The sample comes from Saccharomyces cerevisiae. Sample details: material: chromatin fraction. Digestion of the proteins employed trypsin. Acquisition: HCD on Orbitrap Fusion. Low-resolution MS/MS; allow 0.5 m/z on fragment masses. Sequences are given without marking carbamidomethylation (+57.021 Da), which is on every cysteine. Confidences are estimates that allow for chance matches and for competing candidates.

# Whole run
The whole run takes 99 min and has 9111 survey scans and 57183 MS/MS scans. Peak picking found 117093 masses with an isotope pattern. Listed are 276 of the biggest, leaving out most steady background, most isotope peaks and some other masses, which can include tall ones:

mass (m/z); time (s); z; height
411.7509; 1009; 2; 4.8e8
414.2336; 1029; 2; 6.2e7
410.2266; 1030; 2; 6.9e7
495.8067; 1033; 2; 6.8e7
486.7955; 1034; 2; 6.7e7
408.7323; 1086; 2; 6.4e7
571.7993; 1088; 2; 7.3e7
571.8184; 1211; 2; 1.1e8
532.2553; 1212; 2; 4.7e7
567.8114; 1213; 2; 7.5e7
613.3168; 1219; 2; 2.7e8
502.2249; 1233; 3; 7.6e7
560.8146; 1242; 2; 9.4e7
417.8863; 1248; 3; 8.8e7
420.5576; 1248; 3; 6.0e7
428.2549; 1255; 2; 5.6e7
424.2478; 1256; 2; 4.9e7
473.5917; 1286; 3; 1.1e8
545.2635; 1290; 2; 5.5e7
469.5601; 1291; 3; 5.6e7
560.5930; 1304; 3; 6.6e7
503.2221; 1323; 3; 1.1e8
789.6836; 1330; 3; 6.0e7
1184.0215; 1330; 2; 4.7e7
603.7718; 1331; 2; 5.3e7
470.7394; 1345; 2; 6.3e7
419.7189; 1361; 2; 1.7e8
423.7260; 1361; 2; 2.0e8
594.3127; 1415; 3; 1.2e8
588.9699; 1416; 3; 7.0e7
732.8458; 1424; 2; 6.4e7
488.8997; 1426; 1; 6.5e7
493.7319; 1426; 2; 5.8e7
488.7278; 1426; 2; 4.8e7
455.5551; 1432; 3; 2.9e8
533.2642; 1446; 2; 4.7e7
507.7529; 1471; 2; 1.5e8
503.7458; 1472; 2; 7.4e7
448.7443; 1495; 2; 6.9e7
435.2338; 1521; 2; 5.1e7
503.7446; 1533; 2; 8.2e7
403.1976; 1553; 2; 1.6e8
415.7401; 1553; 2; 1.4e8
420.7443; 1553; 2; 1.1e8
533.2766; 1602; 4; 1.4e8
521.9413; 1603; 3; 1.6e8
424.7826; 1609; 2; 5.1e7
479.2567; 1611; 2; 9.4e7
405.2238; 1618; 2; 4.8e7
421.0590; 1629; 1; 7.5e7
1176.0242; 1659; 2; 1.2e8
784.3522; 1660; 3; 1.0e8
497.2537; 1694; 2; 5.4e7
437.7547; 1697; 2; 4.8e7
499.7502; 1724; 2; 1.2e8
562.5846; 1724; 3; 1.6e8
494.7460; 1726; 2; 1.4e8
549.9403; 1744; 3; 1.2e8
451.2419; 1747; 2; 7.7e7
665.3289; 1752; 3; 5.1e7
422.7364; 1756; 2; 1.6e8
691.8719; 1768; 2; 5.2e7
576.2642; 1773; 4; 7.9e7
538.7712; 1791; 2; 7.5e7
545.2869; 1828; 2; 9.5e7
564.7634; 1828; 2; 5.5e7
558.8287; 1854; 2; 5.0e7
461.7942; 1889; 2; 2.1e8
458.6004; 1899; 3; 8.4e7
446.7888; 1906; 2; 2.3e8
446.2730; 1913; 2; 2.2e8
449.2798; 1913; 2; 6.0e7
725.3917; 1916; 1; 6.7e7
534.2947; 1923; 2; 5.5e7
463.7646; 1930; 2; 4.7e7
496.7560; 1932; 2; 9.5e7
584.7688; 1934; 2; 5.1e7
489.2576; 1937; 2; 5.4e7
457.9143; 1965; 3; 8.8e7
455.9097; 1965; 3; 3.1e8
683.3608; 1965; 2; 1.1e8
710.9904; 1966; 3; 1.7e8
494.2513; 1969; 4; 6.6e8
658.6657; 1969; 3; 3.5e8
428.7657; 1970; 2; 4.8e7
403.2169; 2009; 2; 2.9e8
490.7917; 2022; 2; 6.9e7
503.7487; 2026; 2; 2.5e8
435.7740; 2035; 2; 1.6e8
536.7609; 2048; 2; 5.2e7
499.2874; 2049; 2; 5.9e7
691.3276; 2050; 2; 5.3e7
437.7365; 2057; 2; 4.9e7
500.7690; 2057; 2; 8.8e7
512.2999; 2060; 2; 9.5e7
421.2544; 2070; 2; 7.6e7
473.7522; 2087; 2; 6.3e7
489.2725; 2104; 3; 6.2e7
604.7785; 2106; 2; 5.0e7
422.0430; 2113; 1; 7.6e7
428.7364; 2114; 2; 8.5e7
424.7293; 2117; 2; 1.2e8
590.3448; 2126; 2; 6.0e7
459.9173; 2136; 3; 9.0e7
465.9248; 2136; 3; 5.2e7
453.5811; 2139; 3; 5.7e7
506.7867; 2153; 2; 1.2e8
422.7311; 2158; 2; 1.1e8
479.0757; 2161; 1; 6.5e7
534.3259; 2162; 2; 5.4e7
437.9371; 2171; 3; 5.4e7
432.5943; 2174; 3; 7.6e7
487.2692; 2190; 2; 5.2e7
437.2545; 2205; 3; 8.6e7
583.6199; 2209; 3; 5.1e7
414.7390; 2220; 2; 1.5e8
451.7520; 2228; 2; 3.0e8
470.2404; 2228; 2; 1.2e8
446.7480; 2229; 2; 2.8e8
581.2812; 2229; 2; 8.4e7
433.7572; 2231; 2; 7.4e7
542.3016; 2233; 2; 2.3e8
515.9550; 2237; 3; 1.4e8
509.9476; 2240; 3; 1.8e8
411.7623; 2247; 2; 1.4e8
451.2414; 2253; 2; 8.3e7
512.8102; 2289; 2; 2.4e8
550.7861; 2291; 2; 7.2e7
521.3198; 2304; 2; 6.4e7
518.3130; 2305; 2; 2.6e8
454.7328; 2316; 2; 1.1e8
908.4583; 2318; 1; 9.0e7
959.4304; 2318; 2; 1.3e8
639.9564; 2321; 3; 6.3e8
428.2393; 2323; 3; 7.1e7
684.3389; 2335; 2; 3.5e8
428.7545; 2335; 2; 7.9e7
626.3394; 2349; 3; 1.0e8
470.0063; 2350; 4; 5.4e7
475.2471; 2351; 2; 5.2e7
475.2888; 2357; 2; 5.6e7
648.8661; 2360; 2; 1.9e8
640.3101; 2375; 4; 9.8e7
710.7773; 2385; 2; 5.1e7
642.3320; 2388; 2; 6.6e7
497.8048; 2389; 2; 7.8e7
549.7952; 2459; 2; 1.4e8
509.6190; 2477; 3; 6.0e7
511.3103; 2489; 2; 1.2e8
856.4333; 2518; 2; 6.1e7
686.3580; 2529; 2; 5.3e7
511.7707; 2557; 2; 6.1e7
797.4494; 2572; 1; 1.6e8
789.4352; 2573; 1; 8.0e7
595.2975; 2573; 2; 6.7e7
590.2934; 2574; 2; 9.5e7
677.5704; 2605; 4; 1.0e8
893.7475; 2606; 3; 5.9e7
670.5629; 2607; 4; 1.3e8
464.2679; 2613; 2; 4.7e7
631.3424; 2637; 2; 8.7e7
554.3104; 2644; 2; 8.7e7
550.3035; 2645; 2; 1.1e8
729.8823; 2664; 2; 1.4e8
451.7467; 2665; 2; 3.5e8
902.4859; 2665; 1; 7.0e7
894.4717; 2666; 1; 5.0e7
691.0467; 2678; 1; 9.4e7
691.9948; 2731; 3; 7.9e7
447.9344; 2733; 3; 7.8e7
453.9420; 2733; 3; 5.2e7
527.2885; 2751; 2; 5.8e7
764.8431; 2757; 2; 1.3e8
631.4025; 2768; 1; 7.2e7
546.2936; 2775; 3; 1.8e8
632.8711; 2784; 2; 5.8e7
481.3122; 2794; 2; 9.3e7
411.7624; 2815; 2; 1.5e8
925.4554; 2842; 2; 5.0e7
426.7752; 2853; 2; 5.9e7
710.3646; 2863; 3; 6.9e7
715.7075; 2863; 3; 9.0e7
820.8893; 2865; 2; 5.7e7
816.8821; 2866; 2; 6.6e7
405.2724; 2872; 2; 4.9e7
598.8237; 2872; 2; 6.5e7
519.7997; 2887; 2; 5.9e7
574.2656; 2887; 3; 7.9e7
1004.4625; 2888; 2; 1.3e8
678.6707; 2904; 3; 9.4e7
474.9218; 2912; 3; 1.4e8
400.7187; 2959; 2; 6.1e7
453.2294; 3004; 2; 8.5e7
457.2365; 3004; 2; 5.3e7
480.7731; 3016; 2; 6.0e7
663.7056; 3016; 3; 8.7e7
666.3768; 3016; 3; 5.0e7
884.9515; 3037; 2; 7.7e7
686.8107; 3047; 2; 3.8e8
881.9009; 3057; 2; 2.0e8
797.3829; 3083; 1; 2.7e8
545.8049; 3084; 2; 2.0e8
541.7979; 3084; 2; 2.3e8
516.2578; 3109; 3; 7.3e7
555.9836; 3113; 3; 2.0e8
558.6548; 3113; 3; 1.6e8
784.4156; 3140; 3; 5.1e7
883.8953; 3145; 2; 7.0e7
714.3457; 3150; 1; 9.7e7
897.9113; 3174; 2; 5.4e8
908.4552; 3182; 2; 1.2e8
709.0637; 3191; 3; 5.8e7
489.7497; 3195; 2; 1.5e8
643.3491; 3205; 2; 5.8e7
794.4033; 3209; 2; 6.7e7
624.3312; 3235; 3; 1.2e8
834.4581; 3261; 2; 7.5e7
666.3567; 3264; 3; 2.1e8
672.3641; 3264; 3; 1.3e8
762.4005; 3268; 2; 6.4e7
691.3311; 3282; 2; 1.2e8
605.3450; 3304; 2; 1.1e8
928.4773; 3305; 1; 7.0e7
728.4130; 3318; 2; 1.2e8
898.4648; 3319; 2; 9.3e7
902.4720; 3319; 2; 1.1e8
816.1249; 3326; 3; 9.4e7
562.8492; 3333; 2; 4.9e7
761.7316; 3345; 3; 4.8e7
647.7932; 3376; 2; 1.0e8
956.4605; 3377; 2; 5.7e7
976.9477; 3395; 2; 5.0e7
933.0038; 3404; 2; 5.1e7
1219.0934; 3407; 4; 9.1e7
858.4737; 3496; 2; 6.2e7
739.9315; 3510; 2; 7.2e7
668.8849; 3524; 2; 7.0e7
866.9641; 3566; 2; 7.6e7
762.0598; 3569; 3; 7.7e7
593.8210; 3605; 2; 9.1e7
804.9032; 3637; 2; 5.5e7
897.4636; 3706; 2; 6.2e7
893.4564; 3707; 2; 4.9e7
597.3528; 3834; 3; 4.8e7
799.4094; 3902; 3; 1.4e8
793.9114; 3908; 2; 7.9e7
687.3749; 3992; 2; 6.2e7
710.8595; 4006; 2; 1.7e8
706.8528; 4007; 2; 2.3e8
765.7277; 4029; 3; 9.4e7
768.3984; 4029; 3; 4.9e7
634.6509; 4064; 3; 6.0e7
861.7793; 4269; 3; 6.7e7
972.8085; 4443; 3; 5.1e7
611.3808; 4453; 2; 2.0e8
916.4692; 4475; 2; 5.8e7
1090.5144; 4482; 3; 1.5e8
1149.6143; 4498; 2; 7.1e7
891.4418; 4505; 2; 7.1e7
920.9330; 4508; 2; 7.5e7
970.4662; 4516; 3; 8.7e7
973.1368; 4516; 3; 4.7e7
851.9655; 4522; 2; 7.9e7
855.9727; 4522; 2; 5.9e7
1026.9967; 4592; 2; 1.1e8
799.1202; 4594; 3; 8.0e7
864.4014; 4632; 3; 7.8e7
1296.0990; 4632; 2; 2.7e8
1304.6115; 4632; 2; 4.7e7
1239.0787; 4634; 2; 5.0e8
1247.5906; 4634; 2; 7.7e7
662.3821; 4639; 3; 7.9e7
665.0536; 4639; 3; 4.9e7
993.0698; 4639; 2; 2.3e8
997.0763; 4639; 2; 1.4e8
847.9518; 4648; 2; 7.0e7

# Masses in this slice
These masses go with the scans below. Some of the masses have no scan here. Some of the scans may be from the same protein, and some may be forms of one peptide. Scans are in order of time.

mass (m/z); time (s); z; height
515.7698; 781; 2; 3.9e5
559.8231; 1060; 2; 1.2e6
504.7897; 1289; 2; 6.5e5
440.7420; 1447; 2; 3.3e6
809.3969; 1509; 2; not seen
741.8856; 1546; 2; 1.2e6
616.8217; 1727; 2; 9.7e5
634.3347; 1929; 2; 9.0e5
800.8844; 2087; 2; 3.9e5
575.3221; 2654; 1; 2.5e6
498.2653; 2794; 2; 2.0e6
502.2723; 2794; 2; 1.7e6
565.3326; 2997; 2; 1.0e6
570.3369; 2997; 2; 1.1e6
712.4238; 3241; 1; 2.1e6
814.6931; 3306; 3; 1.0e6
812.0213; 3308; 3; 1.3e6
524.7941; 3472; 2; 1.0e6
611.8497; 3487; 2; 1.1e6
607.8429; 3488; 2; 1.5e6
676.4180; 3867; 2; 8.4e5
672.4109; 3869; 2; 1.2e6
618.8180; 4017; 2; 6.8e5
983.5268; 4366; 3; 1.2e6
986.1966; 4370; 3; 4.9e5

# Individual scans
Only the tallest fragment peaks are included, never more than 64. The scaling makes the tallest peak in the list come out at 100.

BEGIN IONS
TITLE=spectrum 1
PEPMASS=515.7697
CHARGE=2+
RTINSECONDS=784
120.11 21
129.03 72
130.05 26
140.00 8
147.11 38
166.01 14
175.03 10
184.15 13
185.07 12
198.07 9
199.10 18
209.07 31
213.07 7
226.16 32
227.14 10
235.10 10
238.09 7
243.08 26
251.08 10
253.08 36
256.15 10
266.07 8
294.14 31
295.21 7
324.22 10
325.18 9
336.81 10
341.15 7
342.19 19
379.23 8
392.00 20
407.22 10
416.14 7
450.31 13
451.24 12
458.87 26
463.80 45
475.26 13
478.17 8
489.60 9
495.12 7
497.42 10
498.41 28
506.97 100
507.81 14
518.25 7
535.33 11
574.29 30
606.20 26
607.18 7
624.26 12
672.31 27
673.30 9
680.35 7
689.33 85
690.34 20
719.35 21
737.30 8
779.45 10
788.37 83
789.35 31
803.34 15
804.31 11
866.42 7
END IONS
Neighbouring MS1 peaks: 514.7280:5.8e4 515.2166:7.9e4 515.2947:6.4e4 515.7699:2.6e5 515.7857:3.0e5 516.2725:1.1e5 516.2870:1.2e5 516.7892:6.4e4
Putative peptide: ETQHQIFK
Reliability: 0.99
From: Myosin-2 (MYO2, P19524)
Fragment ions: imm. F 120.11, y(1)-H2O+ 129.03, y(1)+ 147.11, b(2)-H2O+ 213.07, y(2)+ 294.14, y(5)++ 336.81, b(3)-H2O+ 341.15, b(3)-NH3+ 342.19, y(3)+ 407.22, b(4)-H2O+ 478.17, precursor-H2O++ 506.97, y(4)-NH3+ 518.25, y(4)+ 535.33, b(5)-H2O+ 606.20, b(5)+ 624.26, y(5)+ 672.31, y(5)+ M+1 673.30, b(6)-H2O+ 719.35, b(6)+ 737.30, b(7)-H2O+ 866.42

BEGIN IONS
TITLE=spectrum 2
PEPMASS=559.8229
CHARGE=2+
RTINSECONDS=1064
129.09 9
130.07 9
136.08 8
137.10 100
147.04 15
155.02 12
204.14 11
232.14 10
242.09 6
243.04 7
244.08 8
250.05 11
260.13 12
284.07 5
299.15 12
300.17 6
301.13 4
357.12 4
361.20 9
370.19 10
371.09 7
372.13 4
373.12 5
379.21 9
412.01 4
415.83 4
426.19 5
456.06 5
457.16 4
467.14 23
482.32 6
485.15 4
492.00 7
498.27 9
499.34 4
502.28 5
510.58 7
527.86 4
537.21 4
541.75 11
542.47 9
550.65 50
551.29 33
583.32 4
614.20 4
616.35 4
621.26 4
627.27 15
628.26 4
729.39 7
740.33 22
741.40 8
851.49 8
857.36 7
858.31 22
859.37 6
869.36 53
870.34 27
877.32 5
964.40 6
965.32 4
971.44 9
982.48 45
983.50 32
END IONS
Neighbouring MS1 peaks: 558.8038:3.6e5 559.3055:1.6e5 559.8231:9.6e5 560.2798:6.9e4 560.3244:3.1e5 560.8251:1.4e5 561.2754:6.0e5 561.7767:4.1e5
Putative peptide: K[Label:13C(6)15N(2)]LELEQAGSK[Label:13C(6)15N(2)]
Reliability: 0.99
From: Myosin-2 (MYO2, P19524)
Fragment ions: y(1)-H2O+ 137.10, y(1)+ 155.02, b(2)-H2O+ 232.14, y(2)+ 242.09, b(2)+ or y(5)++ 250.05, y(3)+ 299.15, b(3)-H2O+ 361.20, y(4)+ 370.19, b(3)+ 379.21, y(5)+ 498.27, precursor-H2O++ 550.65, b(5)+ 621.26, y(6)+ 627.27, y(6)+ M+1 628.26, y(7)+ 740.33, y(7)+ M+1 741.40, y(8)+ 869.36, y(8)+ M+1 870.34, b(8)+ 877.32, y(9)+ 982.48, y(9)+ M+1 983.50

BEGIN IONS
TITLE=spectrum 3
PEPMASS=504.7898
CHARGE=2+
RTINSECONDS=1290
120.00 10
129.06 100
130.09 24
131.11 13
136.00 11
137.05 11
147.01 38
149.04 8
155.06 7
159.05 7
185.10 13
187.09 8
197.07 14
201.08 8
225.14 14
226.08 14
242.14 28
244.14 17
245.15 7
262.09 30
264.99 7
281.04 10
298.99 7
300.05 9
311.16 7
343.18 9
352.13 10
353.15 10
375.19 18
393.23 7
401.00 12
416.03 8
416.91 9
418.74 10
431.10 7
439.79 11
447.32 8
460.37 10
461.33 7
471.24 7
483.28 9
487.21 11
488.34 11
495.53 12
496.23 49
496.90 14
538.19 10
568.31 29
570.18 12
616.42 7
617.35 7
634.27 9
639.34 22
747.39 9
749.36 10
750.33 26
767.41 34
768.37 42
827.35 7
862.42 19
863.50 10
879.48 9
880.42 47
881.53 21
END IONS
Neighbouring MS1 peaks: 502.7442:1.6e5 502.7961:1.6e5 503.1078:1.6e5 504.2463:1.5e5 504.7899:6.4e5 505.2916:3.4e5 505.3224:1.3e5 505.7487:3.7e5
Putative peptide: KLYQTLDK
Reliability: 0.85
Not ruled out: KLQYTLDK 0.10
These differ by one swap of neighbours.
From: Myosin-2 (MYO2, P19524)
Fragment ions (best match): y(1)-H2O+ 129.06, imm. Y 136.00, y(1)+ 147.01, b(2)-NH3+ 225.14, b(2)+ 242.14, y(2)-H2O+ 244.14, y(2)+ 262.09, y(3)+ 375.19, precursor-H2O++ 496.23, b(5)-H2O+ 616.42, b(5)+ 634.27, b(6)+ 747.39, y(6)-H2O+ 749.36, y(6)-NH3+ 750.33, y(6)+ 767.41, b(7)+ 862.42, b(7)+ M+1 863.50, y(7)+ 880.42, y(7)+ M+1 881.53

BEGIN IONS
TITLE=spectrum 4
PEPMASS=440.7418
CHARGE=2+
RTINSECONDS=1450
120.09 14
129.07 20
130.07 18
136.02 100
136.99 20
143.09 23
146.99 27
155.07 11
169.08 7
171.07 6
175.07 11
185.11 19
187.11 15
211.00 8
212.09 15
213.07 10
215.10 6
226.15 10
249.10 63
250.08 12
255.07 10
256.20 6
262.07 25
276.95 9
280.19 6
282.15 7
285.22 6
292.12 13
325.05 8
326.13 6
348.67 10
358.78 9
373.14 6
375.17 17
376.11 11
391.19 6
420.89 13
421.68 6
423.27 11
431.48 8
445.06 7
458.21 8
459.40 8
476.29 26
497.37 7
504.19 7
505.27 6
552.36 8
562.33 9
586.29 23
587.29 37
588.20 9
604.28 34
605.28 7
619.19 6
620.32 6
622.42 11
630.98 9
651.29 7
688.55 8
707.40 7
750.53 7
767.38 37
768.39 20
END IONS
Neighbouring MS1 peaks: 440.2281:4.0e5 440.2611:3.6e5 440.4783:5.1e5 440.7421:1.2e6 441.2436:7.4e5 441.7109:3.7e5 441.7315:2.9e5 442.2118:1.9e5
Against scan 3, the neutral mass is about 128.10 Da lighter. The peaks in common include scan 3's y(1)+, y(2)+, y(3)+ and y(6)+. Shifted by that mass: that scan's b(6)+ to 619.19 (b(5)+ here).
Putative peptide: LYQTLDK
Reliability: 0.99
From: Myosin-2 (MYO2, P19524)
Fragment ions: y(1)-H2O+ 129.07, imm. Y 136.02, y(1)+ 146.99, a(2)+ 249.10, y(2)+ 262.07, y(3)+ 375.17, y(4)-H2O+ 458.21, y(4)+ 476.29, y(5)-H2O+ 586.29, y(5)-NH3+ 587.29, y(5)-NH3+ M+1 588.20, y(5)+ 604.28, y(5)+ M+1 605.28, b(5)+ 619.19, y(6)+ 767.38, y(6)+ M+1 768.39

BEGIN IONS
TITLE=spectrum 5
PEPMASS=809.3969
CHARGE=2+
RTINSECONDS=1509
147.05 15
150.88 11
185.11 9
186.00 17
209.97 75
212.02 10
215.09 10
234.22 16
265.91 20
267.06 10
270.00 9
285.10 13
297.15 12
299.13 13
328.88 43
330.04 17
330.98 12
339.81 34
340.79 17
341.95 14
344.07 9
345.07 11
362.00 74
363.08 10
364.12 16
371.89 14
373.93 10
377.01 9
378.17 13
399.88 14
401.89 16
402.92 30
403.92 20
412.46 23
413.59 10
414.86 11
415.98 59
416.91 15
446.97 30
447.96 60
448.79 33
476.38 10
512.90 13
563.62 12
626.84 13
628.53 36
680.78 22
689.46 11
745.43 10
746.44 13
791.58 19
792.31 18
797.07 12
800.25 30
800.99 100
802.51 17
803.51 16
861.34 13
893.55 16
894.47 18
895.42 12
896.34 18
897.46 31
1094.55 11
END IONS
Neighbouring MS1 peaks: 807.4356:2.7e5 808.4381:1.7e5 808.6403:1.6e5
Putative peptide: QEHEYNAAVTIQSK
Reliability: 0.98
From: Myosin-2 (MYO2, P19524)
Fragment ions: y(1)+ 147.05, y(2)+ 234.22, y(3)+ 362.00, y(3)+ M+1 363.08, y(7)++ 373.93, b(3)-H2O+ 377.01, b(3)-NH3+ 378.17, y(13)++ 745.43, y(7)+ 746.44, precursor-H2O++ 800.25, y(10)+ 1094.55

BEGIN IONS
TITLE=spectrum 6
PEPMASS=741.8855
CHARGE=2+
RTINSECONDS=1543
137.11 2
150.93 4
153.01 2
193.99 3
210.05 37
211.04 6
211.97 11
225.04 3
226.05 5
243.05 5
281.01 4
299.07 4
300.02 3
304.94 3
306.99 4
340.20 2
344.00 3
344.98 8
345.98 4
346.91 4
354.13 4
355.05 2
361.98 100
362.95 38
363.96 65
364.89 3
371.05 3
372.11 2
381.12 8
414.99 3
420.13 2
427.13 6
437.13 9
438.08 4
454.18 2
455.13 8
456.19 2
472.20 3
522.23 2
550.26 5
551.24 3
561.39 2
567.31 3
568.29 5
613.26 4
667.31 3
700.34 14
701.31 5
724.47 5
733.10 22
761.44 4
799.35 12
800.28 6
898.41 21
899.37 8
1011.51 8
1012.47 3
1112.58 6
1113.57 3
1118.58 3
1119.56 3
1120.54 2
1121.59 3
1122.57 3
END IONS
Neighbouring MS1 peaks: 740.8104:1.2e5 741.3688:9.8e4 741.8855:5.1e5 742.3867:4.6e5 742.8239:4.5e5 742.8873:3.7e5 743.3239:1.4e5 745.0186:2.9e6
Putative peptide: QNQTIVVSGESGAGK[Label:13C(6)15N(2)]
Reliability: 0.99
From: Myosin-2 (MYO2, P19524)
Fragment ions: y(1)-H2O+ 137.11, y(2)-H2O+ 193.99, y(2)+ 211.97, b(2)-H2O+ 225.04, b(2)-NH3+ 226.05, b(2)+ 243.05, y(4)+ 340.20, b(3)-NH3+ 354.13, b(3)+ 371.05, y(5)+ 427.13, b(4)-H2O+ 454.18, b(4)-NH3+ 455.13, b(4)-NH3+ M+1 456.19, b(4)+ 472.20, b(5)-H2O+ 567.31, b(5)-NH3+ 568.29, y(7)+ 613.26, b(6)-NH3+ 667.31, y(8)+ 700.34, y(8)+ M+1 701.31, precursor-H2O++ 733.10, y(9)+ 799.35, y(9)+ M+1 800.28, y(10)+ 898.41, y(10)+ M+1 899.37, y(11)+ 1011.51, y(11)+ M+1 1012.47, y(12)+ 1112.58, y(12)+ M+1 1113.57

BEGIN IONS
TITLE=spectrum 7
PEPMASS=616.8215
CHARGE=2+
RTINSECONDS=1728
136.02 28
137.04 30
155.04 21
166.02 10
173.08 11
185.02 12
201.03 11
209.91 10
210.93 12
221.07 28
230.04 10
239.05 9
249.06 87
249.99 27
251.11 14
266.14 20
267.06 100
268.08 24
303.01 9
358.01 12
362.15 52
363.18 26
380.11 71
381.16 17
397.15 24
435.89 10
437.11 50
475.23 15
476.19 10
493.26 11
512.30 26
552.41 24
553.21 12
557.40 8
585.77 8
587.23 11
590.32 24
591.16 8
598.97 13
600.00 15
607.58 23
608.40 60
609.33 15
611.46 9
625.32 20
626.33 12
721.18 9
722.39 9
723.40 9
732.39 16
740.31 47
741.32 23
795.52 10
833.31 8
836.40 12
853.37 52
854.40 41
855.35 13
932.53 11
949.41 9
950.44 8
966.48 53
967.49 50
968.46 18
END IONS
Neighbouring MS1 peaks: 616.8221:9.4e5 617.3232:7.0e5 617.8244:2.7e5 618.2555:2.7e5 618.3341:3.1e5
Putative peptide: EHLIDIDNQK[Label:13C(6)15N(2)]
Reliability: 0.99
From: Myosin-2 (MYO2, P19524)
Fragment ions: y(1)-H2O+ 137.04, y(1)+ 155.04, a(2)+ 239.05, b(2)-H2O+ 249.06, y(2)-NH3+ 266.14, b(2)+ 267.06, b(3)-H2O+ 362.15, b(3)+ 380.11, b(3)+ M+1 381.16, y(3)+ 397.15, b(4)-H2O+ 475.23, b(4)+ 493.26, y(4)+ 512.30, y(9)++ 552.41, b(5)-H2O+ 590.32, b(5)-H2O+ M+1 591.16, y(5)+ 625.32, y(6)+ 740.31, y(6)+ M+1 741.32, b(7)+ 836.40, y(7)+ 853.37, y(8)-NH3+ 949.41, y(8)+ 966.48

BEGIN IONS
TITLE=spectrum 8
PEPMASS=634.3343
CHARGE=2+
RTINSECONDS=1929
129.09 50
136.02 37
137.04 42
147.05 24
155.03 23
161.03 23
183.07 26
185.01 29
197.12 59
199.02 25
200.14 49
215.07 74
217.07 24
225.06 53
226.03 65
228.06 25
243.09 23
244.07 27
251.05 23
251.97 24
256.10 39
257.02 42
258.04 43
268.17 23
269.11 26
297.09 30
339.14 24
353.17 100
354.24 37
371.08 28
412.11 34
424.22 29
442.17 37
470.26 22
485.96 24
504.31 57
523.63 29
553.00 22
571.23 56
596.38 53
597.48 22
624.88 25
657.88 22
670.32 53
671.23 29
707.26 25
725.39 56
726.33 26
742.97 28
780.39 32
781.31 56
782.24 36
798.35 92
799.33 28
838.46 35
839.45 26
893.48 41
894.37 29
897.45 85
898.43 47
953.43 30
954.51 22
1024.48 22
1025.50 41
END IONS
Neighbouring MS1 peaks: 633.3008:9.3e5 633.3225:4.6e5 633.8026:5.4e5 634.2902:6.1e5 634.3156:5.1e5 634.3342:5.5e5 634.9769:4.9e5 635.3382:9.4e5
Putative peptide: ELQVQVEESAK[Label:13C(6)15N(2)]
Reliability: 0.99
From: Myosin-2 (MYO2, P19524)
Fragment ions: y(1)-H2O+ 137.04, y(1)+ 155.03, a(2)+ 215.07, b(2)-H2O+ 225.06, y(2)+ 226.03, b(2)+ 243.09, b(3)-H2O+ 353.17, b(3)+ 371.08, y(4)-H2O+ 424.22, y(4)+ 442.17, b(4)+ 470.26, y(5)+ 571.23, y(6)+ 670.32, y(6)+ M+1 671.23, y(7)+ 798.35, y(7)+ M+1 799.33, y(8)+ 897.45, y(8)+ M+1 898.43, b(9)-H2O+ 1024.48, y(9)+ 1025.50

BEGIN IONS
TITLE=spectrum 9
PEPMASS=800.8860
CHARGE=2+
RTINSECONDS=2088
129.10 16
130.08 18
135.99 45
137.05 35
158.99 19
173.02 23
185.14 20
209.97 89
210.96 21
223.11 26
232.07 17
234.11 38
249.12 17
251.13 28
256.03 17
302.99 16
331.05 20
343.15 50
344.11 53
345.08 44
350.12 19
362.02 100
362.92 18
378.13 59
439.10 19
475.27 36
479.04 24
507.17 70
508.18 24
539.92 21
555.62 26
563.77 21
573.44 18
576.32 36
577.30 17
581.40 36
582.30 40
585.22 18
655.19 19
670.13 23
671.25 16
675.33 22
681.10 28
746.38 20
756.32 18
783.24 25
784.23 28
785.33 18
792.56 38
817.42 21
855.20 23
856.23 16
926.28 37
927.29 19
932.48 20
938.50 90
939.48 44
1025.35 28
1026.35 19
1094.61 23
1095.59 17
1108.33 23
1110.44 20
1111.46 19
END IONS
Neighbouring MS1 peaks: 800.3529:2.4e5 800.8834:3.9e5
Compared with scan 5, the neutral mass is about 17.02 Da lighter. The peaks in common include that scan's y(2)+, y(3)+, y(7)+ and y(10)+.
Putative peptide: [Gln->pyro-Glu]-QEHEYNAAVTIQSK
Reliability: 0.99
From: Myosin-2 (MYO2, P19524)
Fragment ions: y(1)-H2O+ 129.10, y(1)-NH3+ 130.08, imm. Y 135.99, b(2)-H2O+ 223.11, y(2)+ 234.11, a(3)+ 350.12, y(3)+ 362.02, y(3)+ M+1 362.92, b(3)+ 378.13, y(4)+ 475.27, b(4)+ 507.17, b(4)+ M+1 508.18, y(5)+ 576.32, y(5)+ M+1 577.30, b(5)+ 670.13, y(6)+ 675.33, y(12)++ 681.10, y(7)+ 746.38, a(6)+ 756.32, b(6)+ 784.23, b(6)+ M+1 785.33, y(8)+ 817.42, b(7)+ 855.20, b(7)+ M+1 856.23, b(8)+ 926.28, b(8)+ M+1 927.29, b(9)+ 1025.35, b(9)+ M+1 1026.35, y(10)+ 1094.61, y(10)+ M+1 1095.59

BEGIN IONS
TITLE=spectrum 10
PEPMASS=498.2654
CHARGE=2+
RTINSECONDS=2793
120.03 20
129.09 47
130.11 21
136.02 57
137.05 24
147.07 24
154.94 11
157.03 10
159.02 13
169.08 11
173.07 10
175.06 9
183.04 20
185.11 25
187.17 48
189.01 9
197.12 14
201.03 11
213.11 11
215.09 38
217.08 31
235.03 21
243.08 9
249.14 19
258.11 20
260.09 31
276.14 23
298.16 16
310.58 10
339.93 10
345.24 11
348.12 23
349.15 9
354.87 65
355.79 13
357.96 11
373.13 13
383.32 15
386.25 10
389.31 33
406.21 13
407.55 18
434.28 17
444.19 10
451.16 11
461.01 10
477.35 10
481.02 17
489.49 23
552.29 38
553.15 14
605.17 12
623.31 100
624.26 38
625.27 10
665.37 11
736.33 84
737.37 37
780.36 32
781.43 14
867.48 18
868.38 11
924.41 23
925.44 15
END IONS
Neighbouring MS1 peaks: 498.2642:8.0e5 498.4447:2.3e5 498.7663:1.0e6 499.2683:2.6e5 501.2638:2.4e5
Putative peptide: AGMLAYLEK
Reliability: 0.99
From: Myosin-2 (MYO2, P19524)
Fragment ions: b(2)+ 129.09, imm. Y 136.02, y(1)+ 147.07, y(2)-H2O+ 258.11, b(3)+ 260.09, y(2)+ 276.14, b(4)+ 373.13, y(3)+ 389.31, y(7)++ 434.28, b(5)+ 444.19, precursor-H2O++ 489.49, y(4)+ 552.29, y(4)+ M+1 553.15, y(5)+ 623.31, y(5)+ M+1 624.26, y(6)+ 736.33, y(6)+ M+1 737.37, y(7)+ 867.48, y(7)+ M+1 868.38, y(8)+ 924.41, y(8)+ M+1 925.44

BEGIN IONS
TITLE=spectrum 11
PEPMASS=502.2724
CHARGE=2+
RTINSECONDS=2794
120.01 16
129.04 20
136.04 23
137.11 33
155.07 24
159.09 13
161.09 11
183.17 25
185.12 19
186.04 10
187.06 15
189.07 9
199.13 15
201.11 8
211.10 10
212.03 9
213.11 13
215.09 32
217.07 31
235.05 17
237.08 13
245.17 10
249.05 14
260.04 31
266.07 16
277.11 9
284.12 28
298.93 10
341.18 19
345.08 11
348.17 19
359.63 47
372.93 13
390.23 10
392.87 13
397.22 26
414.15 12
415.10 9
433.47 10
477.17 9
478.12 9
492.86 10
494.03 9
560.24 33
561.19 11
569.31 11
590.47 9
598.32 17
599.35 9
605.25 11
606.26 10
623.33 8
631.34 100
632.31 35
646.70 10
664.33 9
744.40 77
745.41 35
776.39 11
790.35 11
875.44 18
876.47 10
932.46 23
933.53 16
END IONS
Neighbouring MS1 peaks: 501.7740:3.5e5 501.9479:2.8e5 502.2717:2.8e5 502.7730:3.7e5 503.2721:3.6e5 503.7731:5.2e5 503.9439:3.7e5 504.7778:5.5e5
Relative to scan 10, the neutral mass is about 8.01 Da heavier. The peaks in common include scan 10's b(2)+ and b(3)+. Moved by the same mass: that scan's y(1)+ to 155.07, y(2)+ to 284.12, y(3)+ to 397.22, y(4)+ to 560.24, y(5)+ to 631.34.
Putative peptide: AGMLAYLEK[Label:13C(6)15N(2)]
Reliability: 0.99
From: Myosin-2 (MYO2, P19524)
Fragment ions: b(2)+ 129.04, imm. Y 136.04, y(1)-H2O+ 137.11, y(1)+ 155.07, b(3)+ 260.04, y(2)+ 284.12, y(6)++ 372.93, y(3)+ 397.22, y(4)+ 560.24, y(4)+ M+1 561.19, y(5)+ 631.34, y(5)+ M+1 632.31, y(6)+ 744.40, y(6)+ M+1 745.41, y(7)+ 875.44, y(7)+ M+1 876.47, y(8)+ 932.46, y(8)+ M+1 933.53

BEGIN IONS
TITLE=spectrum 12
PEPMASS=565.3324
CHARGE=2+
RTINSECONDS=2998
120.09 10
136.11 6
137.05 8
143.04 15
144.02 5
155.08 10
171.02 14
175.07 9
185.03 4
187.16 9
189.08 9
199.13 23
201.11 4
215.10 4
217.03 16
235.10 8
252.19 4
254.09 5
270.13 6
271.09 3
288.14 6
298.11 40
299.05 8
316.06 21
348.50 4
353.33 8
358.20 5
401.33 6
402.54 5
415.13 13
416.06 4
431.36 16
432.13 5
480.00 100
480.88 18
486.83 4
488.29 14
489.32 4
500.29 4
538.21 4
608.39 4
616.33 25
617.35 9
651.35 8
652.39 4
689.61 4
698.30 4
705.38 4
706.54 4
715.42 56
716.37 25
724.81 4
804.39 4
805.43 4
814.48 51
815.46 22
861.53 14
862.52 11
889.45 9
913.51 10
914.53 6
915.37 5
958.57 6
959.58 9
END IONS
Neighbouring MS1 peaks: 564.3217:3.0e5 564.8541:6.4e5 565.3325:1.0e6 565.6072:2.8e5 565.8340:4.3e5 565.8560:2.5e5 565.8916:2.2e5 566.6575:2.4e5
Putative peptide: DTVVVQSLIR
Reliability: 0.99
From: Myosin-2 (MYO2, P19524)
Fragment ions: y(1)+ 175.07, a(2)+ 189.08, b(2)-H2O+ 199.13, b(2)+ 217.03, y(2)-H2O+ 270.13, b(3)-H2O+ 298.11, b(3)+ 316.06, y(6)++ 358.20, y(3)+ 401.33, b(4)+ 415.13, b(4)+ M+1 416.06, y(4)+ 488.29, y(4)+ M+1 489.32, y(5)+ 616.33, y(5)+ M+1 617.35, y(6)-NH3+ 698.30, y(6)+ 715.42, y(6)+ M+1 716.37, y(7)+ 814.48, y(7)+ M+1 815.46, y(8)+ 913.51, y(8)+ M+1 914.53

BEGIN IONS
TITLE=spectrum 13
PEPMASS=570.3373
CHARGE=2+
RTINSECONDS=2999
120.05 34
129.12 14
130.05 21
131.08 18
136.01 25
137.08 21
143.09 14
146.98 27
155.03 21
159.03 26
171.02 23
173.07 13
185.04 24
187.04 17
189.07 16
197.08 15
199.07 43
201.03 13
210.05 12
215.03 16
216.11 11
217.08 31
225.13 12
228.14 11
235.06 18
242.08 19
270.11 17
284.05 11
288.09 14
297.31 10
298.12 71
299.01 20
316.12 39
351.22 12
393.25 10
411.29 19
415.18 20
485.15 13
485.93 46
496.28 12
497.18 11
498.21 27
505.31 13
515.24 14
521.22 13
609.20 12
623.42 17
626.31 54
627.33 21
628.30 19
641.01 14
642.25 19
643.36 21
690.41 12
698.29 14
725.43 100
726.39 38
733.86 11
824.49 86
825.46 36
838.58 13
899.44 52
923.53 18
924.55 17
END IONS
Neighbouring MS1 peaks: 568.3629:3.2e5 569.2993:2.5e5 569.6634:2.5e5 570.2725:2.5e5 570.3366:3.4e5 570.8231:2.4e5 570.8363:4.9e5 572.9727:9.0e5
Against scan 12, this peptide measures about 10.01 Da heavier. Recurring here: scan 12's b(2)+, b(3)+ and b(4)+. Moved by the same mass: that scan's y(1)+ to 185.04, y(3)+ to 411.29, y(4)+ to 498.21, y(5)+ to 626.31, y(6)+ to 725.43.
Putative peptide: DTVVVQSLIR[Label:13C(6)15N(4)]
Reliability: 0.99
From: Myosin-2 (MYO2, P19524)
Fragment ions: y(1)+ 185.04, a(2)+ 189.07, b(2)-H2O+ 199.07, b(2)+ 217.08, a(3)+ 288.09, y(2)+ or b(3)-H2O+ 298.12, b(3)+ 316.12, y(3)-H2O+ 393.25, y(3)+ 411.29, b(4)+ 415.18, b(5)-H2O+ 496.28, y(4)+ 498.21, y(5)+ 626.31, y(5)+ M+1 627.33, b(6)+ 642.25, y(6)+ 725.43, y(6)+ M+1 726.39, y(7)+ 824.49, y(7)+ M+1 825.46, y(8)+ 923.53

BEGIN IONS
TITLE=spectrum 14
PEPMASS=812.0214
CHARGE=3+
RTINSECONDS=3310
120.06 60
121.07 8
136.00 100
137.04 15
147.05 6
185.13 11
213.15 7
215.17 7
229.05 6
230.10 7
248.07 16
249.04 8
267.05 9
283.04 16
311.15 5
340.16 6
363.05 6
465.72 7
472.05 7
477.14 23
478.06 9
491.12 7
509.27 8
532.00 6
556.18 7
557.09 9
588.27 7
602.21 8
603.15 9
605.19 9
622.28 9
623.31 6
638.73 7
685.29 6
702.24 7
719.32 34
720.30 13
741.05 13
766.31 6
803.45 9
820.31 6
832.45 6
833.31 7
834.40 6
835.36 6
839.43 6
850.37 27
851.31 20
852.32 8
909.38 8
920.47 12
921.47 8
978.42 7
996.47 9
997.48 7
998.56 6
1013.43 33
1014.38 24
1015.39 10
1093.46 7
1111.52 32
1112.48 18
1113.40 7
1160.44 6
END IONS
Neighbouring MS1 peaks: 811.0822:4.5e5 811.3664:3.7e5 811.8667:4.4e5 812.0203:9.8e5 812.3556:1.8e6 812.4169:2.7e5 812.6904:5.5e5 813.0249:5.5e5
Putative peptide: EELHLTDASDYFYMNQGGDTK
Reliability: 0.99
From: Myosin-2 (MYO2, P19524)
Fragment ions: imm. F 120.06, imm. Y 136.00, y(1)+ 147.05, y(2)-H2O+ 230.10, y(2)+ 248.07, y(3)+ 363.05, y(5)+ 477.14, y(5)+ M+1 478.06, b(4)+ 509.27, b(10)++ 556.18, y(6)-NH3+ 588.27, y(6)+ 605.19, b(5)+ 622.28, y(7)+ 719.32, y(7)+ M+1 720.30, b(7)-H2O+ 820.31, y(8)-H2O+ 832.45, y(8)-NH3+ 833.31, y(8)+ 850.37, b(8)+ 909.38, b(9)-H2O+ 978.42, b(9)+ 996.47, b(9)+ M+1 997.48, y(9)+ 1013.43, y(9)+ M+1 1014.38, b(10)-H2O+ 1093.46, b(10)+ 1111.52, b(10)+ M+1 1112.48, y(10)+ 1160.44

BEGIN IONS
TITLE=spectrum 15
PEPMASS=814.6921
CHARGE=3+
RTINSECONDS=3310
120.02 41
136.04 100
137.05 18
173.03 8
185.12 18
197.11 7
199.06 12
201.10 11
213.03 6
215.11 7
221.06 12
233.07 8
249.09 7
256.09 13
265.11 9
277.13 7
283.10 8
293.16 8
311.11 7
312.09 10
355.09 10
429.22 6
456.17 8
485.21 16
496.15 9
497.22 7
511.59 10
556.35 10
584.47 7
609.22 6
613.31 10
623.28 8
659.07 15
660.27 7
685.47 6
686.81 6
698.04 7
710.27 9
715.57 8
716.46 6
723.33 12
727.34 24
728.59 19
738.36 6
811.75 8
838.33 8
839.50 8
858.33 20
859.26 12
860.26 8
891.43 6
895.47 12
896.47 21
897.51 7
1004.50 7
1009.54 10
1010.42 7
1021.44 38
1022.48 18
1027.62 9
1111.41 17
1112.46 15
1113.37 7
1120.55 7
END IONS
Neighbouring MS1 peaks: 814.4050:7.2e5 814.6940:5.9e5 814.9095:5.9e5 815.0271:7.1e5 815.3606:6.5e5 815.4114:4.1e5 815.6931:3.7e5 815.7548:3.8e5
Compared with scan 14, this peptide measures about 8.01 Da heavier. Recurring here: scan 14's b(10)+ and b(10)++. Moved by the same mass: that scan's y(2)+ to 256.09, y(5)+ to 485.21, y(6)+ to 613.31, y(7)+ to 727.34, y(8)+ to 858.33.
Putative peptide: EELHLTDASDYFYMNQGGDTK[Label:13C(6)15N(2)]
Reliability: 0.99
From: Myosin-2 (MYO2, P19524)
Fragment ions: imm. F 120.02, imm. Y 136.04, y(2)+ 256.09, b(5)++ 312.09, y(5)+ 485.21, b(10)++ 556.35, y(6)+ 613.31, y(7)-NH3+ 710.27, b(6)+ 723.33, y(7)+ 727.34, b(7)+ 838.33, y(8)+ 858.33, y(8)+ M+1 859.26, b(8)-H2O+ 891.43, y(9)+ 1021.44, y(9)+ M+1 1022.48, b(18)-H2O++ or y(18)-NH3++ 1027.62, b(10)+ 1111.41, b(10)+ M+1 1112.46

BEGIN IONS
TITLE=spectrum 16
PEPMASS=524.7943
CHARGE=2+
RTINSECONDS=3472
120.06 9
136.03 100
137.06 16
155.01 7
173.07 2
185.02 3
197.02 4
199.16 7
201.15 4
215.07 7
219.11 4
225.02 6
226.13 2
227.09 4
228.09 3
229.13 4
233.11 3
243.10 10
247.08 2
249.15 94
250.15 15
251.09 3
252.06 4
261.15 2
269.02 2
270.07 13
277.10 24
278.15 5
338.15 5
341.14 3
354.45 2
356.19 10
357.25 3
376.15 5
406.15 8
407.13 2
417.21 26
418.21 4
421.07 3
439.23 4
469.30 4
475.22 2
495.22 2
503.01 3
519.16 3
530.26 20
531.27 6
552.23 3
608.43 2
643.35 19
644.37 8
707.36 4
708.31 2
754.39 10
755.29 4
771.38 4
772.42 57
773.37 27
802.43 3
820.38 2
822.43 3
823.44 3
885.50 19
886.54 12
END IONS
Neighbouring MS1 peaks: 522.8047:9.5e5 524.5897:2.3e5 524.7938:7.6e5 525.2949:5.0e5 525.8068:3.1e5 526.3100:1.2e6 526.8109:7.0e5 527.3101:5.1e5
Putative peptide: YLEILFDK[Label:13C(6)15N(2)]
Reliability: 0.99
From: Myosin-2 (MYO2, P19524)
Fragment ions: imm. F 120.06, y(1)+ 155.01, a(2)+ 249.15, y(2)-H2O+ 252.06, y(2)+ 270.07, b(2)+ 277.10, b(3)+ 406.15, b(3)+ M+1 407.13, y(3)+ 417.21, y(3)+ M+1 418.21, b(4)+ 519.16, y(4)+ 530.26, y(4)+ M+1 531.27, y(5)+ 643.35, y(5)+ M+1 644.37, y(6)-H2O+ 754.39, y(6)+ 772.42, y(6)+ M+1 773.37, y(7)+ 885.50, y(7)+ M+1 886.54

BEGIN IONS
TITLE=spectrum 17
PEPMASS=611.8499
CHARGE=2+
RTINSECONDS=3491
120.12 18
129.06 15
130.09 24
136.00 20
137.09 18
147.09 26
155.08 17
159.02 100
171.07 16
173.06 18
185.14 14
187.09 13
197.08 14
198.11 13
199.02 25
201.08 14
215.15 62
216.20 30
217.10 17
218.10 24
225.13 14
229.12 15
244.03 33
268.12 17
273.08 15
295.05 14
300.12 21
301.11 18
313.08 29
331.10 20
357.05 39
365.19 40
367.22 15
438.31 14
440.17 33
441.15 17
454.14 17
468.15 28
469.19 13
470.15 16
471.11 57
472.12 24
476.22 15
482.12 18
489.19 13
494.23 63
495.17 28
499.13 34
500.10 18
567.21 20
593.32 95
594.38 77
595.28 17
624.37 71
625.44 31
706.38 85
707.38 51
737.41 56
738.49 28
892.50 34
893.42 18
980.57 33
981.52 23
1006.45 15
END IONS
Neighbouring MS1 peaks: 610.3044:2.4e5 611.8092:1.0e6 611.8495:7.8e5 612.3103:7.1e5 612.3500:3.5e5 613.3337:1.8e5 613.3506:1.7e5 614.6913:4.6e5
Putative peptide: ELGWIGAEVIK[Label:13C(6)15N(2)]
Reliability: 0.99
From: Myosin-2 (MYO2, P19524)
Fragment ions: y(1)+ 155.08, imm. W 159.02, a(2)+ 215.15, b(2)-H2O+ 225.13, y(2)+ 268.12, b(3)+ 300.12, y(3)+ 367.22, b(4)-H2O+ 468.15, y(5)+ 567.21, y(6)+ 624.37, y(6)+ M+1 625.44, y(7)+ 737.41, y(7)+ M+1 738.49, y(9)+ 980.57, y(9)+ M+1 981.52

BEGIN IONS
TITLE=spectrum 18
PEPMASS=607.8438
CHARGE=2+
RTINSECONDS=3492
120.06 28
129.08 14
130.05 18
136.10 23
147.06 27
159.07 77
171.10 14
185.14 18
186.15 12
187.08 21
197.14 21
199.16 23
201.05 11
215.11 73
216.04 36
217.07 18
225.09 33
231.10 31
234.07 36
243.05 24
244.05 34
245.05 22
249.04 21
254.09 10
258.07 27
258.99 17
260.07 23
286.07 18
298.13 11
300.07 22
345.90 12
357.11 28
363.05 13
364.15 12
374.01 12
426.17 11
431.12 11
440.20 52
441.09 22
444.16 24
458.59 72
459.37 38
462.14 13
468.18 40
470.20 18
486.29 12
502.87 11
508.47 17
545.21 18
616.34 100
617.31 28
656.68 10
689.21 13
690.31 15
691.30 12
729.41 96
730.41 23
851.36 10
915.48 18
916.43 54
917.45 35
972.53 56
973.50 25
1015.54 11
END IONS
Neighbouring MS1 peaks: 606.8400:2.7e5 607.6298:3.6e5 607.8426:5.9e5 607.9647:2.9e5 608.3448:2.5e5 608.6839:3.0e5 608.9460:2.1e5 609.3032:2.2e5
Against scan 17, this peptide measures about 8.01 Da lighter. Shared peaks include that scan's b(3)+. Shifted by that mass: scan 17's y(1)+ to 147.06, y(2)+ to 260.07, y(6)+ to 616.34, y(7)+ to 729.41, y(9)+ to 972.53.
Putative peptide: ELGWIGAEVIK
Reliability: 0.99
From: Myosin-2 (MYO2, P19524)
Fragment ions: y(1)-H2O+ 129.08, y(1)-NH3+ 130.05, y(1)+ 147.06, imm. W 159.07, a(2)+ 215.11, b(2)-H2O+ 225.09, b(2)+ 243.05, y(2)+ 260.07, b(3)+ 300.07, y(8)++ 458.59, b(4)-H2O+ 468.18, b(4)+ 486.29, y(6)+ 616.34, y(6)+ M+1 617.31, y(7)+ 729.41, y(7)+ M+1 730.41, y(8)+ 915.48, y(9)+ 972.53, y(9)+ M+1 973.50

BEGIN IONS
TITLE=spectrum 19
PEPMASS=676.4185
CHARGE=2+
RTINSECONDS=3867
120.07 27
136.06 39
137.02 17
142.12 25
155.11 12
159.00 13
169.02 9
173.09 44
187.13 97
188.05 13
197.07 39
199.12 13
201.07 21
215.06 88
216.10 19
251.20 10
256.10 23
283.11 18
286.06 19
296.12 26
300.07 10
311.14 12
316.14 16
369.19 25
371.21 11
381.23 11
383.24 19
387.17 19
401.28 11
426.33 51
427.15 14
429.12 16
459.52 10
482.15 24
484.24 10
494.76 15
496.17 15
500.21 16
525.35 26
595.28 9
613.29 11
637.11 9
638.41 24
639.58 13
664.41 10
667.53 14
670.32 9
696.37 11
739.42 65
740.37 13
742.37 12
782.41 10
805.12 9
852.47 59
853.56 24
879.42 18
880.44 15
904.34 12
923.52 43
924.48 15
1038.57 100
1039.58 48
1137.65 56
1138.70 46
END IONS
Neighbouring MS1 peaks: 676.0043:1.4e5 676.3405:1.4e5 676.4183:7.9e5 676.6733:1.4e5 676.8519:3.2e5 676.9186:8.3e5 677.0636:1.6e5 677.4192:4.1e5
Putative peptide: ITVDALTLVGITK[Label:13C(6)15N(2)]
Reliability: 0.99
From: Myosin-2 (MYO2, P19524)
Fragment ions: y(1)+ 155.11, a(2)+ 187.13, b(2)-H2O+ 197.07, b(2)+ 215.06, y(2)+ 256.10, a(3)+ 286.06, b(3)-H2O+ 296.12, y(3)+ 369.19, a(4)+ 401.28, y(4)+ 426.33, y(4)+ M+1 427.15, b(4)+ 429.12, b(5)-H2O+ 482.15, b(5)+ 500.21, y(5)+ 525.35, b(6)-H2O+ 595.28, b(6)+ 613.29, y(6)+ 638.41, y(6)+ M+1 639.58, precursor-H2O++ 667.53, b(7)-H2O+ 696.37, y(7)+ 739.42, y(7)+ M+1 740.37, y(8)+ 852.47, y(8)+ M+1 853.56, y(9)+ 923.52, y(9)+ M+1 924.48, y(10)+ 1038.57, y(10)+ M+1 1039.58, y(11)+ 1137.65, y(11)+ M+1 1138.70

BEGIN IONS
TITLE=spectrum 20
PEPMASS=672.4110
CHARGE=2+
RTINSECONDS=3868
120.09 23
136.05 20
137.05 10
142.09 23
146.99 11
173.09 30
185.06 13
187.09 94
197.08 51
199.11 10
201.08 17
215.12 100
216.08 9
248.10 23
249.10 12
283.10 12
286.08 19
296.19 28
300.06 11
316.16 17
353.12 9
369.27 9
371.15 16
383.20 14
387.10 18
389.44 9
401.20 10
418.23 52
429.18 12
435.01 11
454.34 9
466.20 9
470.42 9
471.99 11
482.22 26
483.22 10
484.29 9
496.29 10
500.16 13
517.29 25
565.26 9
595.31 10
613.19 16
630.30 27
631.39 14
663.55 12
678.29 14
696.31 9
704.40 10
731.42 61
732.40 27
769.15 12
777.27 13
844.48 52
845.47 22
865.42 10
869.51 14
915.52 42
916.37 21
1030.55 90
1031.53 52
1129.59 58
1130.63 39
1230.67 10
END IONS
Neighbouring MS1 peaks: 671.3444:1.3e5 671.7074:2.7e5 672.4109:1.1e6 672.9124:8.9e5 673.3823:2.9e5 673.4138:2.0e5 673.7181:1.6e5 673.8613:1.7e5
Relative to scan 19, this peptide measures about 8.02 Da lighter. Shared peaks include scan 19's b(2)+, b(4)+ and b(5)+. Moved by the same mass: that scan's y(1)+ to 146.99, y(2)+ to 248.10, y(4)+ to 418.23, y(5)+ to 517.29, y(6)+ to 630.30.
Putative peptide: ITVDALTLVGITK
Reliability: 0.99
From: Myosin-2 (MYO2, P19524)
Fragment ions: y(1)+ 146.99, a(2)+ 187.09, b(2)-H2O+ 197.08, b(2)+ 215.12, y(2)+ 248.10, a(3)+ 286.08, b(3)-H2O+ 296.19, a(4)+ or y(4)-NH3+ 401.20, y(4)+ 418.23, b(4)+ 429.18, b(5)-H2O+ 482.22, b(5)-H2O+ M+1 483.22, b(5)+ 500.16, y(5)+ 517.29, y(11)++ 565.26, b(6)-H2O+ 595.31, y(6)+ 630.30, y(6)+ M+1 631.39, precursor-H2O++ 663.55, b(7)-H2O+ 696.31, y(7)+ 731.42, y(7)+ M+1 732.40, y(8)+ 844.48, y(8)+ M+1 845.47, y(9)+ 915.52, y(9)+ M+1 916.37, y(10)+ 1030.55, y(10)+ M+1 1031.53, y(11)+ 1129.59, y(11)+ M+1 1130.63, y(12)+ 1230.67

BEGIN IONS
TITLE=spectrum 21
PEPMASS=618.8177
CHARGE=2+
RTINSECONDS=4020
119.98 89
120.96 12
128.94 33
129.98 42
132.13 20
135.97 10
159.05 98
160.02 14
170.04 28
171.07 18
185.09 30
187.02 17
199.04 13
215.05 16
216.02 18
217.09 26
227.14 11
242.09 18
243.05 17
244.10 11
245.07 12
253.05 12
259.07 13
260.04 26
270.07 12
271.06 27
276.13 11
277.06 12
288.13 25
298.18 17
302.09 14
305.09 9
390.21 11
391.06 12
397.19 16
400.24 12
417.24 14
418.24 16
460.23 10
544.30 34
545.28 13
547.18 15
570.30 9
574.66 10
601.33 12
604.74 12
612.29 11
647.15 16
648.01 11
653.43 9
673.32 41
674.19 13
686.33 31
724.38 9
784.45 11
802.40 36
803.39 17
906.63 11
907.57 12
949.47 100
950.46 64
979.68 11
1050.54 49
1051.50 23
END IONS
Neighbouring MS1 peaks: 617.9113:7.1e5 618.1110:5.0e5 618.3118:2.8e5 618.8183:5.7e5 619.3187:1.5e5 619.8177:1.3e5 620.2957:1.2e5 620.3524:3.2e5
Putative peptide: WTFEEFVLR[Label:13C(6)15N(4)]
Reliability: 0.99
From: Myosin-2 (MYO2, P19524)
Fragment ions: imm. F 119.98, y(1)+ 185.09, a(2)+ 260.04, b(2)-H2O+ 270.07, b(2)+ 288.13, y(2)+ 298.18, y(3)+ 397.19, b(3)-H2O+ 417.24, y(4)+ 544.30, y(4)+ M+1 545.28, y(5)+ 673.32, y(5)+ M+1 674.19, y(6)+ 802.40, y(6)+ M+1 803.39, y(7)+ 949.47, y(7)+ M+1 950.46, y(8)+ 1050.54, y(8)+ M+1 1051.50

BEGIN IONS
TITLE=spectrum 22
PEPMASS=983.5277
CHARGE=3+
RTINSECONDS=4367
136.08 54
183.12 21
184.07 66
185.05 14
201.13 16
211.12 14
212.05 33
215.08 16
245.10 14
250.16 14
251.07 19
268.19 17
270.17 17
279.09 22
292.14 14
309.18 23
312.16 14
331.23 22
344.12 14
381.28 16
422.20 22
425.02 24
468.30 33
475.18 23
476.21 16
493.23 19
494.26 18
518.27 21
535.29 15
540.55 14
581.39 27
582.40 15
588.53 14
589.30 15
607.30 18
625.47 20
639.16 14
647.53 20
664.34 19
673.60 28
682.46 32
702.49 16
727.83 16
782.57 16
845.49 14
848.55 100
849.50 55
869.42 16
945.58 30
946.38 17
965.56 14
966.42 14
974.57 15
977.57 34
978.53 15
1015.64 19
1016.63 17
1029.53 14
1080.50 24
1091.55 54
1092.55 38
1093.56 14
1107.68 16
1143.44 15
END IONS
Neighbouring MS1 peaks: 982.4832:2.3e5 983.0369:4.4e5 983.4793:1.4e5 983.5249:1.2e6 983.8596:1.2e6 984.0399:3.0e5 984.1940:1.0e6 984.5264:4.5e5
Putative peptide: NPPILEATEDLTSLSYLNEPAVLHAIK
Reliability: 0.99
From: Myosin-2 (MYO2, P19524)
Fragment ions: imm. Y 136.08, a(2)+ 184.07, b(2)+ 212.05, b(3)-NH3+ 292.14, b(3)+ 309.18, y(3)+ 331.23, b(4)+ 422.20, y(4)+ 468.30, b(5)-NH3+ 518.27, b(5)+ 535.29, y(5)+ 581.39, b(6)+ 664.34, b(13)-H2O++ 682.46, y(13)++ 727.83, b(15)-H2O++ 782.57, y(8)+ 848.55, y(8)+ M+1 849.50, y(26)+++ 945.58, b(9)+ 965.56, y(9)+ 977.57, y(9)+ M+1 978.53, b(10)+ 1080.50, y(10)+ 1091.55, y(10)+ M+1 1092.55, y(20)++ 1107.68, y(21)++ 1143.44

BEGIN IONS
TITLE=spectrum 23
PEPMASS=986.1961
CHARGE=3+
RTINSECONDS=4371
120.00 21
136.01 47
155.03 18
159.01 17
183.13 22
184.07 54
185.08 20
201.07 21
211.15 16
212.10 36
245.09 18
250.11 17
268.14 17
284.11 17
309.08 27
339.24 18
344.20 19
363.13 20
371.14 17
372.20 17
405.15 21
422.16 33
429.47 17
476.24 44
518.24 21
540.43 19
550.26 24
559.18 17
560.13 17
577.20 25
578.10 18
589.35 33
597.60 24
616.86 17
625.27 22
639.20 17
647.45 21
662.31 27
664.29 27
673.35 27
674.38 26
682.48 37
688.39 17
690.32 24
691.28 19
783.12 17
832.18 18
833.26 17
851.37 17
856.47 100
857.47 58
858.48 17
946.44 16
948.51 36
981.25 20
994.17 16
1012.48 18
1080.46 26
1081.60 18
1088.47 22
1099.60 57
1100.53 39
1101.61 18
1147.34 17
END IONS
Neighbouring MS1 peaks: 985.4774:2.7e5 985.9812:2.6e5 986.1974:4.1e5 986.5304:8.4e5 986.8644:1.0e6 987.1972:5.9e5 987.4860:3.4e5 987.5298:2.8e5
Against scan 22, this peptide measures about 8.01 Da heavier. Recurring here: that scan's b(2)+, b(3)+, b(4)+, b(6)+ and b(10)+. Moved by the same mass: scan 22's y(3)+ to 339.24, y(4)+ to 476.24, y(5)+ to 589.35, y(8)+ to 856.47, y(10)+ to 1099.60.
Putative peptide: NPPILEATEDLTSLSYLNEPAVLHAIK[Label:13C(6)15N(2)]
Reliability: 0.99
From: Myosin-2 (MYO2, P19524)
Fragment ions: imm. Y 136.01, y(1)+ 155.03, a(2)+ 184.07, b(2)+ 212.10, y(2)-H2O+ 250.11, y(2)+ 268.14, b(3)+ 309.08, y(3)+ 339.24, b(4)-NH3+ 405.15, b(4)+ 422.16, y(4)+ 476.24, b(5)-NH3+ 518.24, y(10)++ 550.26, y(5)+ 589.35, b(6)+ 664.29, b(13)-H2O++ 682.48, y(6)+ 688.39, y(15)++ 832.18, y(8)+ 856.47, y(8)+ M+1 857.47, y(26)+++ or b(9)-NH3+ 948.51, b(10)+ 1080.46, y(10)+ 1099.60, y(10)+ M+1 1100.53, y(21)++ 1147.34

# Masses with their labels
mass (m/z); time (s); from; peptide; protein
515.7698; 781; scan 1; ETQHQIFK; MYO2
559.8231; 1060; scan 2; K[Label:13C(6)15N(2)]LELEQAGSK[Label:13C(6)15N(2)]; MYO2
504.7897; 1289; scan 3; KLYQTLDK; MYO2
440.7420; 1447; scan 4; LYQTLDK; MYO2
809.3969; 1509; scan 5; QEHEYNAAVTIQSK; MYO2
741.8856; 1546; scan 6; QNQTIVVSGESGAGK[Label:13C(6)15N(2)]; MYO2
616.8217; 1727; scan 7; EHLIDIDNQK[Label:13C(6)15N(2)]; MYO2
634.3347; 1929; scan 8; ELQVQVEESAK[Label:13C(6)15N(2)]; MYO2
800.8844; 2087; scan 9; [Gln->pyro-Glu]-QEHEYNAAVTIQSK; MYO2
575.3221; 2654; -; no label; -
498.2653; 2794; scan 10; AGMLAYLEK; MYO2
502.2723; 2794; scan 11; AGMLAYLEK[Label:13C(6)15N(2)]; MYO2
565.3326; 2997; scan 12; DTVVVQSLIR; MYO2
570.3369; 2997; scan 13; DTVVVQSLIR[Label:13C(6)15N(4)]; MYO2
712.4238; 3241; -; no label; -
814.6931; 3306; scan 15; EELHLTDASDYFYMNQGGDTK[Label:13C(6)15N(2)]; MYO2
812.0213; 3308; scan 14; EELHLTDASDYFYMNQGGDTK; MYO2
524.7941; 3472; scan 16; YLEILFDK[Label:13C(6)15N(2)]; MYO2
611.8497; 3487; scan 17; ELGWIGAEVIK[Label:13C(6)15N(2)]; MYO2
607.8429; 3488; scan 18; ELGWIGAEVIK; MYO2
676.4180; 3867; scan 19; ITVDALTLVGITK[Label:13C(6)15N(2)]; MYO2
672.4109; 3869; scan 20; ITVDALTLVGITK; MYO2
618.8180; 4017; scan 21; WTFEEFVLR[Label:13C(6)15N(4)]; MYO2
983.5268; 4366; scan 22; NPPILEATEDLTSLSYLNEPAVLHAIK; MYO2
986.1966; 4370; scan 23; NPPILEATEDLTSLSYLNEPAVLHAIK[Label:13C(6)15N(2)]; MYO2

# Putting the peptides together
- Scans 1, 2, 3, 4, 5, 6, 7, 8, 9, 10, 11, 12, 13, 14, 15, 16, 17, 18, 19, 20, 21, 22 and 23: 16 peptides of Myosin-2 (MYO2, P19524). These scans cover residues 15-25, 65-91, 156-170, 232-239, 284-304, 316-336, 537-544, 620-629, 709-717, 770-778, 877-890, 906-915, 970-980 and 991-1000 of its 1574 residues.